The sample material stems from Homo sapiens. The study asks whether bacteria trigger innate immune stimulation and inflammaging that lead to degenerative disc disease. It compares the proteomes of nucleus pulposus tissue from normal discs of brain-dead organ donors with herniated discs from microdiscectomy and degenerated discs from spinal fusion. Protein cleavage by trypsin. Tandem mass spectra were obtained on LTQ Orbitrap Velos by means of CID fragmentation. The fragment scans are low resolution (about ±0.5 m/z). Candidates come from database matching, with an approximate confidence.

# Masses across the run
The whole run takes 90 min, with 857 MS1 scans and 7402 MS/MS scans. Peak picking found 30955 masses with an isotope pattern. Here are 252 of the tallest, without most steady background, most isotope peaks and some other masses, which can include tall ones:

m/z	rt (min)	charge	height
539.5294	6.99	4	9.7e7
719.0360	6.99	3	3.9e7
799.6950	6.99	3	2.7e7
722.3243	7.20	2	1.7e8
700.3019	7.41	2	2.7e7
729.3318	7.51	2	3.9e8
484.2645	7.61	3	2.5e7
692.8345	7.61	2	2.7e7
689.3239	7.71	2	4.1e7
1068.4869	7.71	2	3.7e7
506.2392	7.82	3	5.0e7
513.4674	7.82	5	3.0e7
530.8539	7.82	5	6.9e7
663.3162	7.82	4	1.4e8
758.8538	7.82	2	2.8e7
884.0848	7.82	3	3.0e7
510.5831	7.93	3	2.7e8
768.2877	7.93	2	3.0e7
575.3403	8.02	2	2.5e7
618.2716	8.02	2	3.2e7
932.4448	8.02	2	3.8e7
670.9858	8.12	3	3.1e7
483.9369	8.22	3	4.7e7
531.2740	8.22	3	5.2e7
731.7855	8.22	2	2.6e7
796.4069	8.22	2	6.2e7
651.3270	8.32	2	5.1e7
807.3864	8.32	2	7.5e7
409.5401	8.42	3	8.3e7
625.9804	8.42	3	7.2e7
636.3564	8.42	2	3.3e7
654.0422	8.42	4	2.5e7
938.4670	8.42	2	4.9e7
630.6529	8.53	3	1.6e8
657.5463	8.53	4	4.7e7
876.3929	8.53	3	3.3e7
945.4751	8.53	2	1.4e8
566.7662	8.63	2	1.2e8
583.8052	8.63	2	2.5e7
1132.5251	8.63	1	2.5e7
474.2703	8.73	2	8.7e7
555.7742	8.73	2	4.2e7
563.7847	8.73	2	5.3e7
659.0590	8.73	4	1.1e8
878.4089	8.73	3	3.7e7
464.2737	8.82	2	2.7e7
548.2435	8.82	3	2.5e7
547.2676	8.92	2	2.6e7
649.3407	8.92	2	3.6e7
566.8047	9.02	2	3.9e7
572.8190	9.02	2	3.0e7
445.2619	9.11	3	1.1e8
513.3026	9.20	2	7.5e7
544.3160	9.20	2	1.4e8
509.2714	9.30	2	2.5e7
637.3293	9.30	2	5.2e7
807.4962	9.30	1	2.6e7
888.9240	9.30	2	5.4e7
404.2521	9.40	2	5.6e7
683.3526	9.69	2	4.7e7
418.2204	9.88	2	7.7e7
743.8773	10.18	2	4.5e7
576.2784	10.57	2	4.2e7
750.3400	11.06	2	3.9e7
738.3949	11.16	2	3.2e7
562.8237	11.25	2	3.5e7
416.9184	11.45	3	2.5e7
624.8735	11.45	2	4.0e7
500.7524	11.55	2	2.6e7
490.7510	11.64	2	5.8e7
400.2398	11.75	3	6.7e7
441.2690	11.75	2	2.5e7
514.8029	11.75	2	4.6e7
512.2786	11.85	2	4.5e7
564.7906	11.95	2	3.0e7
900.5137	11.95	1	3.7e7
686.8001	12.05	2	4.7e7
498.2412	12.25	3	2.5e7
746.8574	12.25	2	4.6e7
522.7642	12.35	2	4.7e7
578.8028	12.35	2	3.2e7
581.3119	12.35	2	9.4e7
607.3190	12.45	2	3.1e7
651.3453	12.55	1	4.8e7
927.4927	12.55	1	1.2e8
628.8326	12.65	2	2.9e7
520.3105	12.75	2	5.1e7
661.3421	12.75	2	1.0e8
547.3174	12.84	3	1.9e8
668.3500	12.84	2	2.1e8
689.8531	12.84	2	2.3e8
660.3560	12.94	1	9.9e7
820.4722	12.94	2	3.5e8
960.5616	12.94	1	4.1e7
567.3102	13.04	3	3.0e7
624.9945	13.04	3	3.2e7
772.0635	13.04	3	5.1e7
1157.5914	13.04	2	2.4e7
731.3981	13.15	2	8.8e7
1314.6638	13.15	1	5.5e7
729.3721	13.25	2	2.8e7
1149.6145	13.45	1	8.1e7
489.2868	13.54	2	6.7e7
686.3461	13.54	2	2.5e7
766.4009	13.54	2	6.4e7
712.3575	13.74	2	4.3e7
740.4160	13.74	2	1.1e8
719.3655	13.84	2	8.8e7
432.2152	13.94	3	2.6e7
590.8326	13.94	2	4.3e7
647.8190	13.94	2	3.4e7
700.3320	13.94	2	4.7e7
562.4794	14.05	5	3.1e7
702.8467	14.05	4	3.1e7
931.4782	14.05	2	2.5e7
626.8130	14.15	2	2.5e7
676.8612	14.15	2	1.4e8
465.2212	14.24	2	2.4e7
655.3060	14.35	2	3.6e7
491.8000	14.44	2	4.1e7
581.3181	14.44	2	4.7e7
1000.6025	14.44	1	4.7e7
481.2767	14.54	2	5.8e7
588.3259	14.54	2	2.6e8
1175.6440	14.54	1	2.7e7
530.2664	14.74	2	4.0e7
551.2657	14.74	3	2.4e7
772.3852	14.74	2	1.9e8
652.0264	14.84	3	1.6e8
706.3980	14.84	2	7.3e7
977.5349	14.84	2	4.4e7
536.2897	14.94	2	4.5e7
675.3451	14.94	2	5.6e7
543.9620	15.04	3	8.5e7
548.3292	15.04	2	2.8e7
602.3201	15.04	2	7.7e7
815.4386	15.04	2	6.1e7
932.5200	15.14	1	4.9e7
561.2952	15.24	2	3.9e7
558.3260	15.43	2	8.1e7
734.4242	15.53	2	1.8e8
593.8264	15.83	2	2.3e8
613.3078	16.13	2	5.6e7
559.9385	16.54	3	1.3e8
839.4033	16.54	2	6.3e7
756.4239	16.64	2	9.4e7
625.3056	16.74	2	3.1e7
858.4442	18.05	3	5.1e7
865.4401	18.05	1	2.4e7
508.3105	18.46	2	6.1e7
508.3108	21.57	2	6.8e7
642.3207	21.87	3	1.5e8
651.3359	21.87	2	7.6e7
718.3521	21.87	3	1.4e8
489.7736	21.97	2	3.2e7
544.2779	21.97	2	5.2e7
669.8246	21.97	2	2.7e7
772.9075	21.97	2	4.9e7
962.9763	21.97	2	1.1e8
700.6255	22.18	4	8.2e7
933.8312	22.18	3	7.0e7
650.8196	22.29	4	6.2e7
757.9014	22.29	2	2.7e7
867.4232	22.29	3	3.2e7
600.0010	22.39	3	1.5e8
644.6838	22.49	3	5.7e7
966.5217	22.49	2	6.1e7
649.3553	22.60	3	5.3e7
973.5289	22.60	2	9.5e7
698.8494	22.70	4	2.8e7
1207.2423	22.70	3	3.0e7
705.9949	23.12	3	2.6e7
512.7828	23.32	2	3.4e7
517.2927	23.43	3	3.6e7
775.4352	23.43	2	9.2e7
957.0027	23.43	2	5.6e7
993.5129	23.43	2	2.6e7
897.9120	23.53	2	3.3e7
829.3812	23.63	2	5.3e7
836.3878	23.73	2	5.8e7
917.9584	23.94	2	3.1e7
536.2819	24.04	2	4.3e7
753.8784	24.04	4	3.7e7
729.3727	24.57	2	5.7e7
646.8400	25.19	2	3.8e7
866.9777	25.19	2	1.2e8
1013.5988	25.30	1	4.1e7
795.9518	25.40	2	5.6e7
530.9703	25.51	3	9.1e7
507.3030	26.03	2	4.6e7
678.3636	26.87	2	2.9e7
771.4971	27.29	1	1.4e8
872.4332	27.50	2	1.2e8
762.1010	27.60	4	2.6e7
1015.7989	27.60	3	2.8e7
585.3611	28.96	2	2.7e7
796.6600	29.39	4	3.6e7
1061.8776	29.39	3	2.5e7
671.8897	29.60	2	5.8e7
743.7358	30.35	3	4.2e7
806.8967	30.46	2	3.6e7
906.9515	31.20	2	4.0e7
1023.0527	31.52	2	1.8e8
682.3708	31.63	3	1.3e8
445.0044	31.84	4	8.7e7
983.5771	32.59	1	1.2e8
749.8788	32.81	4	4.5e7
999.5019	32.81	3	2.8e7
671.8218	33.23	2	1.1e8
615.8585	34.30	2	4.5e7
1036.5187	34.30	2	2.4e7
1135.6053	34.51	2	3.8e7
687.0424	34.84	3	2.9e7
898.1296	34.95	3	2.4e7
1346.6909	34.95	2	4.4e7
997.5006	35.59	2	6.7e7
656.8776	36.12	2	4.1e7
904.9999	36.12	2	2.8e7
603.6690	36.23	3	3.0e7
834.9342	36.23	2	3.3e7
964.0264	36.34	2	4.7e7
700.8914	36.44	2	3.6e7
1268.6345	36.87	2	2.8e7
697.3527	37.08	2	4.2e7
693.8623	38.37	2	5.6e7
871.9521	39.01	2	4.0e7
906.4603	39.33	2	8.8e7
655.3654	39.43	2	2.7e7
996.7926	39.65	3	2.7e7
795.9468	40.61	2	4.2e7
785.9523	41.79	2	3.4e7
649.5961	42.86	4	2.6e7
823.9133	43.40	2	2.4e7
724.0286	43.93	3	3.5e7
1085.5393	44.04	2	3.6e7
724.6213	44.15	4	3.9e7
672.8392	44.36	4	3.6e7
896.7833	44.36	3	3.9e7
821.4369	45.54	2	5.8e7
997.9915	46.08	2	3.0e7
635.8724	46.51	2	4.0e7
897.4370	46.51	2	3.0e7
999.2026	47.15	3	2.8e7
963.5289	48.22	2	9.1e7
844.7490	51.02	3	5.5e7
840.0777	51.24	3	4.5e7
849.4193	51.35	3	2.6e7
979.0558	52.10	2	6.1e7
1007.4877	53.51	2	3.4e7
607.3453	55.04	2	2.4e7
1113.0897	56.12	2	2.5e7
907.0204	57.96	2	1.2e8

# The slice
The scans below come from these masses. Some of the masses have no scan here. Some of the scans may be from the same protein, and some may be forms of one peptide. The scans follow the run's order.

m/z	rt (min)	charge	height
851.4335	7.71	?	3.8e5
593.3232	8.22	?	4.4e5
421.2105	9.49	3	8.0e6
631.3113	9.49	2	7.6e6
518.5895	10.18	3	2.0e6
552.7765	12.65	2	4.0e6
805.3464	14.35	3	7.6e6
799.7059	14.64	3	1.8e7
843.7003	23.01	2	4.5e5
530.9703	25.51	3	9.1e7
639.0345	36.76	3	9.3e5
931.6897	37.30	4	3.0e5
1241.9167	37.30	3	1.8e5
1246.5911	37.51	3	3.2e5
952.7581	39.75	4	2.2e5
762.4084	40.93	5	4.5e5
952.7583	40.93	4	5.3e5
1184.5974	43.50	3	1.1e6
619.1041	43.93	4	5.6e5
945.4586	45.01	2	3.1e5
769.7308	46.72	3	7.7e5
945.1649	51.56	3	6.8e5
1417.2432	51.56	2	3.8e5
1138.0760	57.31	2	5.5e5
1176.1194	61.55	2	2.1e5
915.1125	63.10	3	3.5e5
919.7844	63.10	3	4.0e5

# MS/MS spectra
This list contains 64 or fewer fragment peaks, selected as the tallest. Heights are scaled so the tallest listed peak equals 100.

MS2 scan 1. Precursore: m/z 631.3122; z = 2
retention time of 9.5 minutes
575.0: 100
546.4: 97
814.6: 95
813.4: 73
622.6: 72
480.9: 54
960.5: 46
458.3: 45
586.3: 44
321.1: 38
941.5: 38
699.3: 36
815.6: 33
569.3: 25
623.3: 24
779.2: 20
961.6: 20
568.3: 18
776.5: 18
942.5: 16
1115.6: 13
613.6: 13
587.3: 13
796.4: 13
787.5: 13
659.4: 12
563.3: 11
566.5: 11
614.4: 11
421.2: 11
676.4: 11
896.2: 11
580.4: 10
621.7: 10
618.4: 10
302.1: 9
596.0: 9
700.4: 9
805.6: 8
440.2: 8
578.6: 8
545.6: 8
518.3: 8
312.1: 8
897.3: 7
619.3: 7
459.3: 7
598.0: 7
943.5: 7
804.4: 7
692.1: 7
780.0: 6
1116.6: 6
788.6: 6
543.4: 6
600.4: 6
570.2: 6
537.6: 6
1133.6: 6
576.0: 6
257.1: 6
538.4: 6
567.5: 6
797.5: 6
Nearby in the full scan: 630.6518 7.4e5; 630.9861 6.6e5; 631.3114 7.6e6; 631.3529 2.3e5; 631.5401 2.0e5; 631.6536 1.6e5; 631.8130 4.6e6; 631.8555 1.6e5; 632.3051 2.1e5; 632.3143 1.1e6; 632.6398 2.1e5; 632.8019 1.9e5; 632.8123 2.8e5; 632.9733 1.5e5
Leading candidate: LGMFNIQHC[+71.0371]K
ID confidence: 90%
Annotated peaks:
  302.1 b3
  321.1 y2
  421.2 a4
  440.2 y3-H2O
  458.3 y3
  459.3 y3 isotope
  480.9 y7++
  546.4 y8++
  563.3 b5
  568.3 y4-H2O
  569.3 y4-NH3
  570.2 y4-NH3 isotope
  575.0 y9++
  586.3 y4
  587.3 y4 isotope
  622.6 precursor-H2O++
  659.4 b6-NH3
  676.4 b6
  699.3 y5
  700.4 y5 isotope
  776.5 a7
  796.4 y6-NH3
  797.5 y6-NH3 isotope
  804.4 b7
  813.4 y6
  941.5 b8
  942.5 b8 isotope
  960.5 y7
  961.6 y7 isotope
  1115.6 b9
  1116.6 b9 isotope

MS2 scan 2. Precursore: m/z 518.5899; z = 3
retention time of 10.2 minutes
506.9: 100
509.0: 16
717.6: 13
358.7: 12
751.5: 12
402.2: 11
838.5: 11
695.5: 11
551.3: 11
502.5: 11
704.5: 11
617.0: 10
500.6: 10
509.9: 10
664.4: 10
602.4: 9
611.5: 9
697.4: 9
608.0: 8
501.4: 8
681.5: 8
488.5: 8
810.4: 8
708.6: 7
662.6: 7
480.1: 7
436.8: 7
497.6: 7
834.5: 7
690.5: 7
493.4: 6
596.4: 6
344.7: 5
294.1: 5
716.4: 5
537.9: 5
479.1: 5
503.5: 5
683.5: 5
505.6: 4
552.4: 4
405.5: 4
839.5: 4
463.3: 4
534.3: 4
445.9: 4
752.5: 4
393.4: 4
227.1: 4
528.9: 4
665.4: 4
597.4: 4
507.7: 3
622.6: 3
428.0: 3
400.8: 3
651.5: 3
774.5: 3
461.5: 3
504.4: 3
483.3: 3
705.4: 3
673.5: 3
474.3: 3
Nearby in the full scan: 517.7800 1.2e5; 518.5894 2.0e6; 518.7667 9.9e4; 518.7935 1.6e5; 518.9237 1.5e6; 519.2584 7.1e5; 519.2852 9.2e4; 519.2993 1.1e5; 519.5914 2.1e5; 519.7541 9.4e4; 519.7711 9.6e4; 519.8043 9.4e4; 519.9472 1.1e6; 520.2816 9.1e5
Leading candidate: C[+71.0371]FKEHSSLAFWK
ID confidence: 90%
Annotated peaks:
  358.7 b5++
  402.2 b6++
  502.5 b8++
  551.3 y4
  552.4 y4 isotope
  602.4 b10-H2O++
  608.0 y10-H2O++
  611.5 b10++
  617.0 y10++
  664.4 y5
  665.4 y5 isotope
  695.5 b11-H2O++
  704.5 b11++
  716.4 b5
  751.5 y6
  752.5 y6 isotope
  838.5 y7
  839.5 y7 isotope

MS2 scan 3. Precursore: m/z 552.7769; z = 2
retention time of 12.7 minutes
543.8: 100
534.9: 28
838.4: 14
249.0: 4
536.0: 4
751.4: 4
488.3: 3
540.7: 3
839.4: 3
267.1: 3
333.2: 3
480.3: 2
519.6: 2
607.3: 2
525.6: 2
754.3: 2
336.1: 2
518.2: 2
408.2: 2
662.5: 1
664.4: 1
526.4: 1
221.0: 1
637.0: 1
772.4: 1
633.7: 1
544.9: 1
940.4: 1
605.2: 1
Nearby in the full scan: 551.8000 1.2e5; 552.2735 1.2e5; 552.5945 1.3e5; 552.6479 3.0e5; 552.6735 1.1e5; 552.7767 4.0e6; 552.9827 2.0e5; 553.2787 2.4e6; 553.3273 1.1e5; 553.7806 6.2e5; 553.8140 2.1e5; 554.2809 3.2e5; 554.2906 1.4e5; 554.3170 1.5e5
Relative to scan 2, this peptide measures about 449.21 Da lighter. The peaks in common include scan 2's y6 and y7. Moved by the same mass: that scan's b5 to 267.1 (b2 here).
Leading candidate: EHSSLAFWK
ID confidence: 99%
Annotated peaks:
  249.0 b2-H2O
  267.1 b2
  333.2 y2
  480.3 y3
  488.3 y8++
  543.8 precursor-H2O++
  607.3 b6-H2O
  751.4 y6
  838.4 y7
  839.4 y7 isotope

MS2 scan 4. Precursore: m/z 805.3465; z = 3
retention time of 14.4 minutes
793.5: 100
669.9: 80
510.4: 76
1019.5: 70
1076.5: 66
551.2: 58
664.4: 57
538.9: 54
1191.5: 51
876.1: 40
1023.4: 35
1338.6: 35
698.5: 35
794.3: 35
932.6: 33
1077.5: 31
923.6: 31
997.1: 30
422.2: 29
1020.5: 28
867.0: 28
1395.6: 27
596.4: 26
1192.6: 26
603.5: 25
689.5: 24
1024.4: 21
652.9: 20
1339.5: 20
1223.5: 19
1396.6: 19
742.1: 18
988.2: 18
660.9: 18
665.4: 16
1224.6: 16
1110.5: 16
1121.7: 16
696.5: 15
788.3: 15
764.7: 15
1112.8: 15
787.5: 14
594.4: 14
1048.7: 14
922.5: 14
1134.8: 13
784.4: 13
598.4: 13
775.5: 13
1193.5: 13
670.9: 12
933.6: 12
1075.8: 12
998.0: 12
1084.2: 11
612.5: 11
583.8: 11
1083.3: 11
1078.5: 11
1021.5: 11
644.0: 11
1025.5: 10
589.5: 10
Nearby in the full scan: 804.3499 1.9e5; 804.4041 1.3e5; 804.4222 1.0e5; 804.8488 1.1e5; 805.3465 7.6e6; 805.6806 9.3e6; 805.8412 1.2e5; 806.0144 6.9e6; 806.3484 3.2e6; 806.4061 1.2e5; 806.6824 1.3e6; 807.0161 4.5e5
Leading candidate: not identified

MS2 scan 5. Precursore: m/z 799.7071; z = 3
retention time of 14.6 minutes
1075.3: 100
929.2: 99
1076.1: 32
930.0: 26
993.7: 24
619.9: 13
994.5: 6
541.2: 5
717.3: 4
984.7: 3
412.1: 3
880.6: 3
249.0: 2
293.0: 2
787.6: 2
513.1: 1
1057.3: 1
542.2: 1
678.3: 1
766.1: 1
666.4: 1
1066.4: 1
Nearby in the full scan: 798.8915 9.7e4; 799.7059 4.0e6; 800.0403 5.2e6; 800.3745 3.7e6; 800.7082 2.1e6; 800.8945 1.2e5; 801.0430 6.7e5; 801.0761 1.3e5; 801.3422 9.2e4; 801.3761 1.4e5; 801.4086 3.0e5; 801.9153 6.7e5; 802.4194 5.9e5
Leading candidate: TFYEPGEEITYSC[+71.0371]KPGYVSR
ID confidence: 35%
Other contenders: anything else (prob. 65%)
Annotated peaks:
  249.0 b2
  412.1 b3
  541.2 b4
  542.2 b4 isotope
  619.9 y16+++
  678.3 y6
  717.3 y18+++
  880.6 y15++
  929.2 y16++
  993.7 y17++
  1066.4 b9
  1075.3 y18++

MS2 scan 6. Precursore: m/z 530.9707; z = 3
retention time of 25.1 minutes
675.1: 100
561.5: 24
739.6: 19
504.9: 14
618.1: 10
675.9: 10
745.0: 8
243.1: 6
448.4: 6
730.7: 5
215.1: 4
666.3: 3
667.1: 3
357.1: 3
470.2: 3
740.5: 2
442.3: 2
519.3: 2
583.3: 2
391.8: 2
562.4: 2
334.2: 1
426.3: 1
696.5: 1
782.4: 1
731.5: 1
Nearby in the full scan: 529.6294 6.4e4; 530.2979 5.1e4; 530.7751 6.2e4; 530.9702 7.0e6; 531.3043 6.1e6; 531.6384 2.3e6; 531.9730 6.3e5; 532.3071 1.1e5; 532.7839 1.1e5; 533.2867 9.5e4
Leading candidate: LENLLLLDLQHNR
ID confidence: 99%
Annotated peaks:
  215.1 a2
  243.1 b2
  357.1 b3
  448.4 y7++
  470.2 b4
  504.9 y8++
  561.5 y9++
  583.3 b5
  618.1 y10++
  675.1 y11++
  696.5 b6
  739.6 y12++
  782.4 y6

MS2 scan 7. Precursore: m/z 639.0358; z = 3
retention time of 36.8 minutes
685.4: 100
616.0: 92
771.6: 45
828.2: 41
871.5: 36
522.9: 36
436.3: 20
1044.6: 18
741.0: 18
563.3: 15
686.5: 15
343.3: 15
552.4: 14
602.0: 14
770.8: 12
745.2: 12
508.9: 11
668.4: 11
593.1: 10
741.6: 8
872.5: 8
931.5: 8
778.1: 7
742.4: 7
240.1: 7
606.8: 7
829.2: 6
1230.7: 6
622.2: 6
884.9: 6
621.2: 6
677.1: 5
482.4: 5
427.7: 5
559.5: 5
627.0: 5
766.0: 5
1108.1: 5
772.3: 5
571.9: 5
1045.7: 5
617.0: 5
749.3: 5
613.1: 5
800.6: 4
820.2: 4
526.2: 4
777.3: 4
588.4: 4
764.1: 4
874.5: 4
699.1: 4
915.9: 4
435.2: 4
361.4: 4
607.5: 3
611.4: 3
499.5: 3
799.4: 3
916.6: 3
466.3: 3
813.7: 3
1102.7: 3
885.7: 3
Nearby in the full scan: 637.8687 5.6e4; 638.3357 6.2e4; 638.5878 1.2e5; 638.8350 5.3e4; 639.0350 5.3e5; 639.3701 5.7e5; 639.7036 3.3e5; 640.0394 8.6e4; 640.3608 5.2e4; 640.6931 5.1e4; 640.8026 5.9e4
Leading candidate: KFIC[+71.0371]PLTGLWPINTLK
ID confidence: 90%
Annotated peaks:
  343.3 y3-H2O or y6++
  436.3 y7++
  466.3 b8++
  522.9 b9++
  563.3 b4
  571.9 y10++
  588.4 y5
  616.0 b10++
  677.1 y12++
  685.4 y6
  686.5 y6 isotope
  764.1 y13++
  778.1 b13++
  828.2 b14++
  871.5 y7
  872.5 y7 isotope
  874.5 b7
  931.5 b8
  1044.6 b9
  1045.7 b9 isotope
  1230.7 b10

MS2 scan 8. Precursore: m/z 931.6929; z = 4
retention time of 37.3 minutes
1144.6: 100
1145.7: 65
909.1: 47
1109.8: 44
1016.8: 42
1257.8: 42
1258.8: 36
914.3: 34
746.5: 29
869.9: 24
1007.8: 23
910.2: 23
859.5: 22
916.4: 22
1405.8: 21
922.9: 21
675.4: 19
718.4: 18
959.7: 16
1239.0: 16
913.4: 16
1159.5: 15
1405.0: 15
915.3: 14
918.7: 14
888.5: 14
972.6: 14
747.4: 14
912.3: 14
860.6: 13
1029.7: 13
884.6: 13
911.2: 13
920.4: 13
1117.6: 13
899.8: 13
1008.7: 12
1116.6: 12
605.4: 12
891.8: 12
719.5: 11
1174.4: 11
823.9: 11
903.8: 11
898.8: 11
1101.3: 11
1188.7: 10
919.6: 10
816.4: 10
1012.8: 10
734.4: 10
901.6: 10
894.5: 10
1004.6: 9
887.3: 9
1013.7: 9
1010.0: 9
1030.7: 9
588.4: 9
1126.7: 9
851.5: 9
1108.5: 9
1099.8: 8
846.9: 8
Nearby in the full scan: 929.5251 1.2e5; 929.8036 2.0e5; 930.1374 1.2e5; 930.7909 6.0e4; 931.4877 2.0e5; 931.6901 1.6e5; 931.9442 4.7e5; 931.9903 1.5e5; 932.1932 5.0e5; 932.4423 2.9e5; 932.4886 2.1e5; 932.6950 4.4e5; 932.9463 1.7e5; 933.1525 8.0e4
Leading candidate: YFAHSILTVSEEEWNTGETYTC[+57.0215]VVAHEALPNR
ID confidence: 90%
Annotated peaks:
  846.9 b14++
  909.1 y16++
  959.7 y17++
  1016.8 y18++
  1109.8 y19++
  1174.4 y20++

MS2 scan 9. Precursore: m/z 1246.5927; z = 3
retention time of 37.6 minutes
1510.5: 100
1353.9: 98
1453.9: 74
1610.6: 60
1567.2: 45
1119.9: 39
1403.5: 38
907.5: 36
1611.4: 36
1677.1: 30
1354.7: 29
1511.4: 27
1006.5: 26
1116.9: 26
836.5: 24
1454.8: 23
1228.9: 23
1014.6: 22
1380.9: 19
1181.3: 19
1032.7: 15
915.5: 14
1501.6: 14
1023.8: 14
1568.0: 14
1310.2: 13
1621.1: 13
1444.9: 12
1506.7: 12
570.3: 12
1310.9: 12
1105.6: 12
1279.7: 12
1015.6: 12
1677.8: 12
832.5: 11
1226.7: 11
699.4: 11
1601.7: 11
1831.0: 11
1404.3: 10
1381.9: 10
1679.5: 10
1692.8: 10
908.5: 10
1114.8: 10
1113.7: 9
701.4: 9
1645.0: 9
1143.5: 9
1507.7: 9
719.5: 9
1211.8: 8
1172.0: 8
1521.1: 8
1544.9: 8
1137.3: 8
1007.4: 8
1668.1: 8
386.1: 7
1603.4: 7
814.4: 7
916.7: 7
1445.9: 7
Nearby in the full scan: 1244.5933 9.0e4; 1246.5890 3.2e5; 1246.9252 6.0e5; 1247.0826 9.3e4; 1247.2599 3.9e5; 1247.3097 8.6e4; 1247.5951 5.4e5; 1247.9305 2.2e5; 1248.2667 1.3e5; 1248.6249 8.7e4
Relative to scan 8, the neutral mass is about 14.01 Da heavier. Moved by the same mass, divided by the ion's charge: scan 8's y18++ to 1023.8, y19++ to 1116.9, y20++ to 1181.3.
Leading candidate: YFAHSILTVSEEEWNTGETYTC[+71.0371]VVAHEALPNR
ID confidence: 90%
Annotated peaks:
  386.1 y3
  570.3 y5
  699.4 y6
  701.4 b6-H2O
  719.5 b6
  814.4 b7-H2O
  832.5 b7
  836.5 y7
  907.5 y8
  908.5 y8 isotope
  915.5 b8-H2O
  1006.5 y9
  1007.4 y9 isotope
  1014.6 b9-H2O or y18-H2O++
  1023.8 y18++
  1032.7 b9
  1105.6 y10
  1116.9 y19++
  1119.9 y29+++ or b10
  1137.3 y30-H2O+++
  1143.5 y30+++
  1181.3 y20++
  1279.7 y11
  1310.2 y22++
  1353.9 y23++
  1380.9 y12
  1381.9 y12 isotope
  1403.5 y24++
  1444.9 y25-H2O++
  1453.9 y25++
  1506.7 b13
  1507.7 b13 isotope
  1510.5 y26++
  1567.2 y27++
  1610.6 y28++
  1645.0 y14
  1668.1 b29-H2O++
  1677.1 b29++
  1692.8 b14
  1831.0 y16

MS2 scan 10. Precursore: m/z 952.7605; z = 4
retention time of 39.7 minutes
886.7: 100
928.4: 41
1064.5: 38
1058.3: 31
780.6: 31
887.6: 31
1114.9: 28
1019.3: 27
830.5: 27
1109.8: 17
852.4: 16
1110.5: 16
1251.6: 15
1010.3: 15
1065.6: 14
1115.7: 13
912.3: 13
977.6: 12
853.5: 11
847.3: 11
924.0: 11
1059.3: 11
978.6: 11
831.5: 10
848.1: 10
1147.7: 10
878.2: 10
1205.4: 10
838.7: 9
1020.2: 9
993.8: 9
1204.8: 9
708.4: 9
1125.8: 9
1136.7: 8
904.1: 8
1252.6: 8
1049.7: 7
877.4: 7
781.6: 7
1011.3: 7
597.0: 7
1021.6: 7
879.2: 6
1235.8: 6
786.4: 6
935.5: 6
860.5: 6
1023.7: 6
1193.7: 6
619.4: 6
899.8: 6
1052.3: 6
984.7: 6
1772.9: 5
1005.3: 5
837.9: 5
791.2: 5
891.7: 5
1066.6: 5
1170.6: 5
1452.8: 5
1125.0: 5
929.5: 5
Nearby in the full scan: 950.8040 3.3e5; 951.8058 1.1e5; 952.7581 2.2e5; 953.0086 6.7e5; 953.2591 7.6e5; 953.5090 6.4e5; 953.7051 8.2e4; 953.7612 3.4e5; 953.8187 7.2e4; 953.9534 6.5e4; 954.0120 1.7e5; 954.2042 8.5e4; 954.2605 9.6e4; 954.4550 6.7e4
Leading candidate: VPTAIHQLYLDSNKIETIPN[+0.9840]GYFKSFPNLAFIR
ID confidence: 90%
Annotated peaks:
  597.0 y10++
  780.6 y13++
  791.2 b14++
  830.5 y7
  831.5 y7 isotope
  837.9 y14++
  847.3 b15++ or y22-H2O+++
  860.5 b8
  886.7 y15++
  891.7 y23+++
  912.3 b16++
  977.6 y8
  984.7 y17-H2O++
  993.8 y17++ or b26+++
  1010.3 b18-H2O++
  1019.3 b18++
  1023.7 b9
  1058.3 y18++
  1064.5 y9
  1065.6 y9 isotope
  1109.8 y28+++
  1114.9 y19++
  1136.7 b10
  1147.7 y29+++
  1204.8 y31+++
  1251.6 b11
  1252.6 b11 isotope
  1452.8 b13

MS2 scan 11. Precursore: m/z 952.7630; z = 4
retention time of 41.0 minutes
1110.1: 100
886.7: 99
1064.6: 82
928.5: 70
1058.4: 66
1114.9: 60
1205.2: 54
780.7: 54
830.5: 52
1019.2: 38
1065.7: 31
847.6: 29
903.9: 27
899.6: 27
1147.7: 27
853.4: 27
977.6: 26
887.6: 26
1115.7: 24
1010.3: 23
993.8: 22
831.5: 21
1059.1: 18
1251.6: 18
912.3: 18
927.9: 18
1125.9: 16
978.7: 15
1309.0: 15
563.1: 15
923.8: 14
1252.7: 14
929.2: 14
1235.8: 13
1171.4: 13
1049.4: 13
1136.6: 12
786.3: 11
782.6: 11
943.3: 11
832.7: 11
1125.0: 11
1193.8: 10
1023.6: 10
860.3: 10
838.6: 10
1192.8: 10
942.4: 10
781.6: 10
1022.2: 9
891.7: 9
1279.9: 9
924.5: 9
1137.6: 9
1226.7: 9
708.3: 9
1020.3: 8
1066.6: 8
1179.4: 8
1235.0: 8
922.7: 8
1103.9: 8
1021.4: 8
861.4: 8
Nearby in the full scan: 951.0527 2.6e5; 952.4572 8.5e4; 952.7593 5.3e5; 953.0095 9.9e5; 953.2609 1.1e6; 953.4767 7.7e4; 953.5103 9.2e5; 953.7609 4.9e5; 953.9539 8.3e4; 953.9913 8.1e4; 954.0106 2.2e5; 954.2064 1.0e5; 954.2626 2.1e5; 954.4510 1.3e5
The same precursor as scan 10. Shared peaks include scan 10's b18++, y7, y8, y9, y13++, y15++, y18++ and y19++.
Leading candidate: VPTAIHQLYLDSNKIETIPN[+0.9840]GYFKSFPNLAFIR
ID confidence: 95%
Annotated peaks:
  780.7 y13++
  830.5 y7
  831.5 y7 isotope
  886.7 y15++
  912.3 b16++
  943.3 y16++
  977.6 y8
  978.7 y8 isotope
  993.8 y17++ or b26+++
  1019.2 b18++
  1023.6 b9
  1058.4 y18++
  1064.6 y9
  1065.7 y9 isotope
  1114.9 y19++
  1125.0 b20++
  1136.6 b10
  1137.6 b10 isotope
  1192.8 y10
  1235.8 y21++
  1251.6 b11
  1252.7 b11 isotope
  1309.0 b23++

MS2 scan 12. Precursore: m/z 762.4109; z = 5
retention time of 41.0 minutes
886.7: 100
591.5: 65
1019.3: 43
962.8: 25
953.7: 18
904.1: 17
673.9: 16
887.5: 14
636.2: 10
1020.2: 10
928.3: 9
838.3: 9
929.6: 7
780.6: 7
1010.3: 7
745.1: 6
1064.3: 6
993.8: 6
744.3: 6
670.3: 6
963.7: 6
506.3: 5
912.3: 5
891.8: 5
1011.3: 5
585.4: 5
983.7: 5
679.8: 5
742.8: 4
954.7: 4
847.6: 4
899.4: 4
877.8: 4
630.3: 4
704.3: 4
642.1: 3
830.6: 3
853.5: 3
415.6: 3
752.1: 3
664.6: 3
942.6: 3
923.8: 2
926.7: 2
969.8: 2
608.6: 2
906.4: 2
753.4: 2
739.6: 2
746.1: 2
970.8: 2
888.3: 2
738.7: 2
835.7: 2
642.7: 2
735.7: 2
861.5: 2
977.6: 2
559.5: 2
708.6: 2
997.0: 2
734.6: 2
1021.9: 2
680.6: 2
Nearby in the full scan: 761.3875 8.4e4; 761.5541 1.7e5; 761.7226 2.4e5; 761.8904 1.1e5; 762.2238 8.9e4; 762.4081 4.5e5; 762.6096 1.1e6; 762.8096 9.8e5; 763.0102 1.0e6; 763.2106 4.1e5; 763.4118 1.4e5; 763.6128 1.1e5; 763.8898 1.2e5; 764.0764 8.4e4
The same neutral mass as scan 11, in a different charge state and at about the same time. Recurring here: that scan's b18++, y7 and y15++.
Leading candidate: VPTAIHQLYLDSNKIETIPN[+0.9840]GYFKSFPNLAFIR
ID confidence: 85%
Other contenders: anything else (prob. 15%)
Annotated peaks:
  506.3 y4
  636.2 b17-H2O+++
  673.9 b18-H2O+++
  830.6 y7
  886.7 y15++
  953.7 b17-H2O++
  962.8 b17++
  1019.3 b18++

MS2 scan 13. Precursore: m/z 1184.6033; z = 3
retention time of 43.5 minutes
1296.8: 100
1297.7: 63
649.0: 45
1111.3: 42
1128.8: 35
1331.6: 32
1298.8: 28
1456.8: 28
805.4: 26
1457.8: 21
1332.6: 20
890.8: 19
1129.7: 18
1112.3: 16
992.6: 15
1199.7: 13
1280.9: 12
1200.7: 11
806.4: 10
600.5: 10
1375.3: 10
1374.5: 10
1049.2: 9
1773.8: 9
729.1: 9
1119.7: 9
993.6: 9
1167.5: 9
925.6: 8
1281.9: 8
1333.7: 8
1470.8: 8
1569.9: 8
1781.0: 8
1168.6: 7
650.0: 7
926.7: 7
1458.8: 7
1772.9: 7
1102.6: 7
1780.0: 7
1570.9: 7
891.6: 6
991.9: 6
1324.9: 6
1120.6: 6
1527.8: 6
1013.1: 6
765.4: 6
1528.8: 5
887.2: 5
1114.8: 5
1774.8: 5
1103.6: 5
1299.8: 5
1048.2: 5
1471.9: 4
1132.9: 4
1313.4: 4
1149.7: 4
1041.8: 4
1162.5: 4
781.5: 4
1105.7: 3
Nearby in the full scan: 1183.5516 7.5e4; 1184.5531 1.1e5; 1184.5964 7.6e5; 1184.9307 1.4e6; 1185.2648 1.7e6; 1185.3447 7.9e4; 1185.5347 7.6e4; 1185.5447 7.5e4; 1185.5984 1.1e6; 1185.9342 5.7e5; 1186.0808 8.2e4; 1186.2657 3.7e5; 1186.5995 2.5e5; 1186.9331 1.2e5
Leading candidate: unknown

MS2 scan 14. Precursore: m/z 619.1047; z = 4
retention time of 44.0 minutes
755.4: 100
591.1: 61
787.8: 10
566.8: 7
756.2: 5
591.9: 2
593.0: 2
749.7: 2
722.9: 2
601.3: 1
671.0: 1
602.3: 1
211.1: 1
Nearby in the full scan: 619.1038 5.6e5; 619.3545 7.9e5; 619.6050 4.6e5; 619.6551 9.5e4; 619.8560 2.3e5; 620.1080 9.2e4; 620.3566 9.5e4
Leading candidate: IPPGVFSKLENLLLLDLQH[+57.0215]NR
ID confidence: 25%
Other contenders: IPPGVFSKLENLLLLD[+57.0215]LQHNR (prob. 5%); [+57.0215]-IPPGVFSKLENLLLLDLQHNR (prob. 5%); anything else (prob. 65%)
Annotated peaks (top candidate):
  211.1 b2
  755.4 y19+++
  787.8 y20+++

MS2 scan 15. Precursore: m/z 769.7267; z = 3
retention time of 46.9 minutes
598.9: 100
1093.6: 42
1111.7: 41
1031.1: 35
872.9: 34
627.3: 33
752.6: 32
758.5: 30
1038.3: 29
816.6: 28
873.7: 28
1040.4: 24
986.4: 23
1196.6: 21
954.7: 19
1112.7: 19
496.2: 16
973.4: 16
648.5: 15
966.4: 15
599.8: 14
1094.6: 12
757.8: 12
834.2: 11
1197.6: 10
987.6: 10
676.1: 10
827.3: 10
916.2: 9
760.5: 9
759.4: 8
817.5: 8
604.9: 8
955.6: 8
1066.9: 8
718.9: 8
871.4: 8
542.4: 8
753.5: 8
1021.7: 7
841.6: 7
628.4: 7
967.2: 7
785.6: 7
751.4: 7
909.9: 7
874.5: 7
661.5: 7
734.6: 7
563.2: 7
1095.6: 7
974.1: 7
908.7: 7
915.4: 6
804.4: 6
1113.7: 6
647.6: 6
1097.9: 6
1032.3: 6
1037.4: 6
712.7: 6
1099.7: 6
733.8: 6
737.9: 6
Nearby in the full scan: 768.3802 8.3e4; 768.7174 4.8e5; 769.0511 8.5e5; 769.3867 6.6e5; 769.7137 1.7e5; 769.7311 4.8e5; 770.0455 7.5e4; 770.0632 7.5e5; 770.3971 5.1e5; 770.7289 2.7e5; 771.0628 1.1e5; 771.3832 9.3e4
Leading candidate: LDGNYLKPPIPLDLMMC[+71.0371]FR
ID confidence: 70%
Other contenders: anything else (prob. 30%)
Annotated peaks:
  496.2 y3
  563.2 b5
  598.9 y9++
  604.9 b11++
  627.3 y4
  628.4 y4 isotope
  661.5 b12++
  718.9 b13++
  752.6 y12++
  758.5 y5
  759.4 y5 isotope
  804.4 b7
  816.6 y13++
  871.4 y6
  872.9 y14++
  954.7 y15++
  986.4 y7
  987.6 y7 isotope
  1031.1 y17-H2O++
  1040.4 y17++
  1093.6 b10-H2O
  1094.6 b10-H2O isotope
  1099.7 y8
  1111.7 b10
  1112.7 b10 isotope
  1196.6 y9
  1197.6 y9 isotope

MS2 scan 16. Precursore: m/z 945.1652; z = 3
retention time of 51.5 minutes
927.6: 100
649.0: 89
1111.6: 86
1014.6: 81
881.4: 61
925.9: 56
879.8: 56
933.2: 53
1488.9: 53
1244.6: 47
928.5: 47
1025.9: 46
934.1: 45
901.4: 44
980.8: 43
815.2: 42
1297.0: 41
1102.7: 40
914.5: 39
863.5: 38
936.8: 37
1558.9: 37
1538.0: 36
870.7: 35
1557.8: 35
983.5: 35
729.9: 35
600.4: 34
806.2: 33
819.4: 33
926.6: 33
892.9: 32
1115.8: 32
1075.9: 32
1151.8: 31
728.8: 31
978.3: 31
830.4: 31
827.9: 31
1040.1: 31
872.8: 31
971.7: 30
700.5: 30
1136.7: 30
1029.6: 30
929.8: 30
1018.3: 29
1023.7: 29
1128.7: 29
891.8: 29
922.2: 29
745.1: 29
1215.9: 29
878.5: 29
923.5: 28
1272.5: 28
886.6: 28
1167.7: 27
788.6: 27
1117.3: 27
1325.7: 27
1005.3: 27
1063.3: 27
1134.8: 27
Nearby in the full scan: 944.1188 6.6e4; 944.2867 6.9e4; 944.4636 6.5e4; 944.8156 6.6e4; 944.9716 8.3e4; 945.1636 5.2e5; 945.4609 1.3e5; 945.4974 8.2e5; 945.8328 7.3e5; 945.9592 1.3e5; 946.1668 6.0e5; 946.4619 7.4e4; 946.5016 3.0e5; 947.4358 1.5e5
Leading candidate: WSPELPVC[+71.0371]APIIC[+57.0215]PPPSIPTFATLR
ID confidence: 25%
Other contenders: anything else (prob. 75%)
Annotated peaks:
  649.0 y12++
  788.6 y7-NH3
  983.5 b8
  1102.7 y10
  1111.6 y20++
  1151.8 b10
  1167.7 y21++
  1297.0 y12
  1538.0 b13

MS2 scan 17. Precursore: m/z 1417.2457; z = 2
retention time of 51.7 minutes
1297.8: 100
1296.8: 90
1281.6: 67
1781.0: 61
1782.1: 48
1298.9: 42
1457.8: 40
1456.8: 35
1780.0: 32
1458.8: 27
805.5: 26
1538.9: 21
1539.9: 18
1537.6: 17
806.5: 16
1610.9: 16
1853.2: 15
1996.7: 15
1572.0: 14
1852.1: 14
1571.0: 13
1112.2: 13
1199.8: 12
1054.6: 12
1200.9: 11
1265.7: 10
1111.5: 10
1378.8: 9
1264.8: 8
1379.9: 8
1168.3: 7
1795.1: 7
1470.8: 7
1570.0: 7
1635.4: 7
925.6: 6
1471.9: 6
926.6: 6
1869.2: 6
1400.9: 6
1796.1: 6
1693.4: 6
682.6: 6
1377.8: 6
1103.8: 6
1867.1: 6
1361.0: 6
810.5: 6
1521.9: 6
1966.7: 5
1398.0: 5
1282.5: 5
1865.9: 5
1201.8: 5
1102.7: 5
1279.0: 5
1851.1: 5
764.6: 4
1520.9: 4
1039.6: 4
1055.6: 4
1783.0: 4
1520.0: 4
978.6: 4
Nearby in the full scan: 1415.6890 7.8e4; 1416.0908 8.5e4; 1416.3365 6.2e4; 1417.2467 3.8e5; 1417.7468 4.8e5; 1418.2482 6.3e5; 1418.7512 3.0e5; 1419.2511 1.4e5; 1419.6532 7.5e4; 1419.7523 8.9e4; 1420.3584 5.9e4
Leading candidate: WSPELPVC[+71.0371]APIIC[+57.0215]PPPSIPTFATLR
ID confidence: 35%
Other contenders: anything else (prob. 65%)
Annotated peaks:
  805.5 y7
  806.5 y7 isotope
  1054.6 b9
  1055.6 b9 isotope
  1102.7 y10
  1111.5 y20++
  1199.8 y11
  1200.9 y11 isotope
  1264.8 b11
  1296.8 y12
  1377.8 b12
  1456.8 y13
  1570.0 y14
  1780.0 y16
  1851.1 y17

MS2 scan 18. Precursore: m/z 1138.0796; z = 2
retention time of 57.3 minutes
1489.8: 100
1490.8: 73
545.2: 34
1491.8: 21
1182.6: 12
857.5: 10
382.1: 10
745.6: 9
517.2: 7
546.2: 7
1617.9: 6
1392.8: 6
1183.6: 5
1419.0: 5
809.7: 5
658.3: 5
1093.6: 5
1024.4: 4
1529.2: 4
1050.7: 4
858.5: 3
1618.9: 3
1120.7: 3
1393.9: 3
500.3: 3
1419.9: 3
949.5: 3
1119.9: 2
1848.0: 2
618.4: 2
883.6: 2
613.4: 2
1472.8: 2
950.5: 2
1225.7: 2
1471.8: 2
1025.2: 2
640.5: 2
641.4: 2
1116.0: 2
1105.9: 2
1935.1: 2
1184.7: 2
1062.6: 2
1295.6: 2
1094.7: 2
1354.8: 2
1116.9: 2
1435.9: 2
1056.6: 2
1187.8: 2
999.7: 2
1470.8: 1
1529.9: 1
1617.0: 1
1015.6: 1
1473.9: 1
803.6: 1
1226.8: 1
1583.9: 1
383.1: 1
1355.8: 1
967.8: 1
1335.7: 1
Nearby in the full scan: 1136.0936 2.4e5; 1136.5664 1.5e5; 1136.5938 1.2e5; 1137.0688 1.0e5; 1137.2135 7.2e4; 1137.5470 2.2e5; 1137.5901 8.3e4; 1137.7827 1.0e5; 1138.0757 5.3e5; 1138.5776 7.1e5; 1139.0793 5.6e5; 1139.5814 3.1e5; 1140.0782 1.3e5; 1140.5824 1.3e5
Leading candidate: LD[-18.0106]GNYLKPPIPLDLMMC[+57.0215]FR
ID confidence: 65%
Other contenders: anything else (prob. 35%)
Annotated peaks:
  382.1 b4
  383.1 b4 isotope
  517.2 a5
  545.2 b5
  546.2 b5 isotope
  613.4 y4
  658.3 b6
  745.6 y12++
  809.7 y13++
  857.5 y6
  858.5 y6 isotope
  883.6 b8
  1093.6 b10
  1094.7 b10 isotope
  1182.6 y9
  1183.6 y9 isotope
  1392.8 y11
  1393.9 y11 isotope
  1419.0 b13
  1419.9 b13 isotope
  1489.8 y12
  1490.8 y12 isotope
  1617.9 y13
  1618.9 y13 isotope

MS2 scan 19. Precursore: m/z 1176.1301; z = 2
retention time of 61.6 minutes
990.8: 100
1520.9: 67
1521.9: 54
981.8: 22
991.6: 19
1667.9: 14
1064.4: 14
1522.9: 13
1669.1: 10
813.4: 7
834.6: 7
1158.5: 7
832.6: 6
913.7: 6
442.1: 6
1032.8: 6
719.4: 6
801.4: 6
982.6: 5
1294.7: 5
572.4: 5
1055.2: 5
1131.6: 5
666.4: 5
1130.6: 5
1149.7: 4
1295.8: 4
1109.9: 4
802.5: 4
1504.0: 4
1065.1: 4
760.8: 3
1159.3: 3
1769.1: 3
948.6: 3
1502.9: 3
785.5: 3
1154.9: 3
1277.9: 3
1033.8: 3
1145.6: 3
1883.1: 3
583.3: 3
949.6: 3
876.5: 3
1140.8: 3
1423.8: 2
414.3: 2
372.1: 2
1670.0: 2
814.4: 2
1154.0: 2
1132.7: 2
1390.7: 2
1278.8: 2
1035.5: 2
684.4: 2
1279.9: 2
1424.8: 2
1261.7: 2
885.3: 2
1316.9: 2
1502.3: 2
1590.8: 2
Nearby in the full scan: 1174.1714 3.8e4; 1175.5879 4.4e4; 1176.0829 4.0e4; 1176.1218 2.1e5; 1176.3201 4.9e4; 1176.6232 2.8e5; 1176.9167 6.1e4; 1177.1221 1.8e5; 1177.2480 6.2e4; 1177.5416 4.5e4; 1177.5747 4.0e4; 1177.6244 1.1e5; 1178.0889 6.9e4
Leading candidate: [-17.0265]-QLFPGGTFPEDFSILFTVKPK
ID confidence: 90%
Annotated peaks:
  572.4 y5
  583.3 b6
  666.4 b7-H2O
  684.4 b7
  719.4 y6
  813.4 b8-H2O
  832.6 y7
  834.6 y14++
  981.8 y18-H2O++
  990.8 y18++
  1032.8 y9
  1033.8 y9 isotope
  1064.4 y19++
  1294.7 y11
  1295.8 y11 isotope
  1423.8 y12
  1424.8 y12 isotope
  1502.9 y13-H2O
  1504.0 y13-H2O isotope
  1520.9 y13
  1521.9 y13 isotope
  1667.9 y14
  1669.1 y14 isotope
  1769.1 y15
  1883.1 y17

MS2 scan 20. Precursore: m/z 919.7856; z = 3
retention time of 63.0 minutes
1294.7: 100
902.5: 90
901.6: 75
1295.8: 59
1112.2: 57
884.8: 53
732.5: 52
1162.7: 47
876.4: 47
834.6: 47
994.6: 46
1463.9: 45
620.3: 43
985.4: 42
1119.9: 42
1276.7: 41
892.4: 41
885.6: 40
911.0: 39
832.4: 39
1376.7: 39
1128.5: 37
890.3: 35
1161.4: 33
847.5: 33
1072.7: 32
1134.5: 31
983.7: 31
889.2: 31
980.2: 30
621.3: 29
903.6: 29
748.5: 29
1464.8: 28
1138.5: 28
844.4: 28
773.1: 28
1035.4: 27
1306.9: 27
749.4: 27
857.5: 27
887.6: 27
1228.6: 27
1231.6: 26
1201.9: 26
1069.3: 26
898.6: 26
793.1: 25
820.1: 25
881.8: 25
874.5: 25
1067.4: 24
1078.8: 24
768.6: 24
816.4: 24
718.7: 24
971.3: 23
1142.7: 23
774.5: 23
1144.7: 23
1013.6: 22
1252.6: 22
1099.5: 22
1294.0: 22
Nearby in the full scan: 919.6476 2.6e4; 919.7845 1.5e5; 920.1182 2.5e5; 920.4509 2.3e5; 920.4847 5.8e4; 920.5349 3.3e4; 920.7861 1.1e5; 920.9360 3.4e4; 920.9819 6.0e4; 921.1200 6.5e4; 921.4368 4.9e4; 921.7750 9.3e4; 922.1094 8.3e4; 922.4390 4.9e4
Leading candidate: ESATITC[+71.0371]LVTGFSPADVFVQWMQR
ID confidence: 35%
Other contenders: anything else (prob. 65%)
Annotated peaks:
  620.3 y4
  732.5 y12++
  748.5 y5
  834.6 y14++
  847.5 y6
  994.6 y7
  1128.5 y19++
  1162.7 b21++
  1294.7 b12
  1295.8 b12 isotope
  1376.7 y11

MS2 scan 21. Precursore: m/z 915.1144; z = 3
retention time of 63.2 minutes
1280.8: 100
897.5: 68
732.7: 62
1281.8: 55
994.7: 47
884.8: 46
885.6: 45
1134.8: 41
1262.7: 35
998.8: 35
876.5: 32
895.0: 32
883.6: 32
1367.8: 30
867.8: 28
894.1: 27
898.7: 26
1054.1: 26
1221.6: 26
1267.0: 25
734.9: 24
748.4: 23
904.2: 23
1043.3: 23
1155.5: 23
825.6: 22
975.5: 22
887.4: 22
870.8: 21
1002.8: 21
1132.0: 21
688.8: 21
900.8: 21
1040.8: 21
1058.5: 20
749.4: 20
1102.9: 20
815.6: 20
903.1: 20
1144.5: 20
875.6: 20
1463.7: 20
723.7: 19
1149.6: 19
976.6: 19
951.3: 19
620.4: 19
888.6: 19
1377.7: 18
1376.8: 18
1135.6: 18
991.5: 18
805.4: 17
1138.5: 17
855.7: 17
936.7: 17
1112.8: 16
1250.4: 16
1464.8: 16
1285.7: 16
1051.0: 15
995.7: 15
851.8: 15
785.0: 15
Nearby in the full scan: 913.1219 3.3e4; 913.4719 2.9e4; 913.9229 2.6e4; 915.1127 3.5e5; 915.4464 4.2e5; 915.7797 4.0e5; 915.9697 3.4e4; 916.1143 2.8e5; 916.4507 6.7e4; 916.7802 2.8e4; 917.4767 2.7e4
Leading candidate: ESATITC[+57.0215]LVTGFSPADVFVQWMQR
ID confidence: 90%
Annotated peaks:
  620.4 y4
  732.7 y12++
  748.4 y5
  875.6 b17++
  876.5 b8
  884.8 y15++
  991.5 y17++
  994.7 y7
  995.7 y7 isotope
  998.8 b19++
  1280.8 b12
  1281.8 b12 isotope
  1367.8 b13
  1376.8 y11
  1377.7 y11 isotope

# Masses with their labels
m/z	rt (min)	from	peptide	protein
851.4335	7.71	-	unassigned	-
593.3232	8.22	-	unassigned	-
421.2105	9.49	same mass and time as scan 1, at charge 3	LGMFNIQHC[+71.0371]K	SERPINA1
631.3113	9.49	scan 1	LGMFNIQHC[+71.0371]K	SERPINA1
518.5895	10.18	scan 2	C[+71.0371]FKEHSSLAFWK	APOH
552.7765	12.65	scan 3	EHSSLAFWK	APOH
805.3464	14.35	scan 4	unassigned	-
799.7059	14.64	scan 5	TFYEPGEEITYSC[+71.0371]KPGYVSR (only a guess)	APOH, if the peptide is right
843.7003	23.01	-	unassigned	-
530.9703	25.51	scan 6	LENLLLLDLQHNR	PRELP
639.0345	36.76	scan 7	KFIC[+71.0371]PLTGLWPINTLK	APOH
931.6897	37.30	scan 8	YFAHSILTVSEEEWNTGETYTC[+57.0215]VVAHEALPNR	IGHM
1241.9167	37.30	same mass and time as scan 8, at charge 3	YFAHSILTVSEEEWNTGETYTC[+57.0215]VVAHEALPNR	IGHM
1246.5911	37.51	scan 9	YFAHSILTVSEEEWNTGETYTC[+71.0371]VVAHEALPNR	IGHM
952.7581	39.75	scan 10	VPTAIHQLYLDSNKIETIPN[+0.9840]GYFKSFPNLAFIR	PRELP
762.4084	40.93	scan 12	VPTAIHQLYLDSNKIETIPN[+0.9840]GYFKSFPNLAFIR	PRELP
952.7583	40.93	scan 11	VPTAIHQLYLDSNKIETIPN[+0.9840]GYFKSFPNLAFIR	PRELP
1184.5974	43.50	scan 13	unassigned	-
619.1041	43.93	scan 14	IPPGVFSKLENLLLLDLQH[+57.0215]NR (only a guess)	PRELP, if the peptide is right
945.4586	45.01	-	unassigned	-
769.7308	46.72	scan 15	LDGNYLKPPIPLDLMMC[+71.0371]FR (uncertain)	PRELP, if the peptide is right
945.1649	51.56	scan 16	WSPELPVC[+71.0371]APIIC[+57.0215]PPPSIPTFATLR (only a guess)	APOH, if the peptide is right
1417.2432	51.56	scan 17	WSPELPVC[+71.0371]APIIC[+57.0215]PPPSIPTFATLR (only a guess)	APOH, if the peptide is right
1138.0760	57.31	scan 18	LD[-18.0106]GNYLKPPIPLDLMMC[+57.0215]FR (uncertain)	PRELP, if the peptide is right
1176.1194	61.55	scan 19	[-17.0265]-QLFPGGTFPEDFSILFTVKPK	COL11A1
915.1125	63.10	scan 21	ESATITC[+57.0215]LVTGFSPADVFVQWMQR	IGHM (or a close relative)
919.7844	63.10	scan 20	ESATITC[+71.0371]LVTGFSPADVFVQWMQR (only a guess)	IGHM (or a close relative), if the peptide is right

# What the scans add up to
- Scans 2, 3 and 7: 3 peptides of Beta-2-glycoprotein 1 (APOH, P02749). These scans cover residues 63-78 and 325-336 of its 345 residues. Scans 5, 16 and 17 may belong here too.
- Scans 6, 10, 11 and 12: 2 peptides of Prolargin (PRELP, P51888). These scans cover residues 194-206 and 240-272 of its 382 residues. Scans 14, 15 and 18 may belong here too.
- Scans 8, 9 and 21: 2 peptides of Immunoglobulin heavy constant mu (IGHM, P01871). These scans cover residues 345-368 and 392-423 of its 474 residues. 1 of the peptides could also come from a close relative. Scan 20 may belong here too.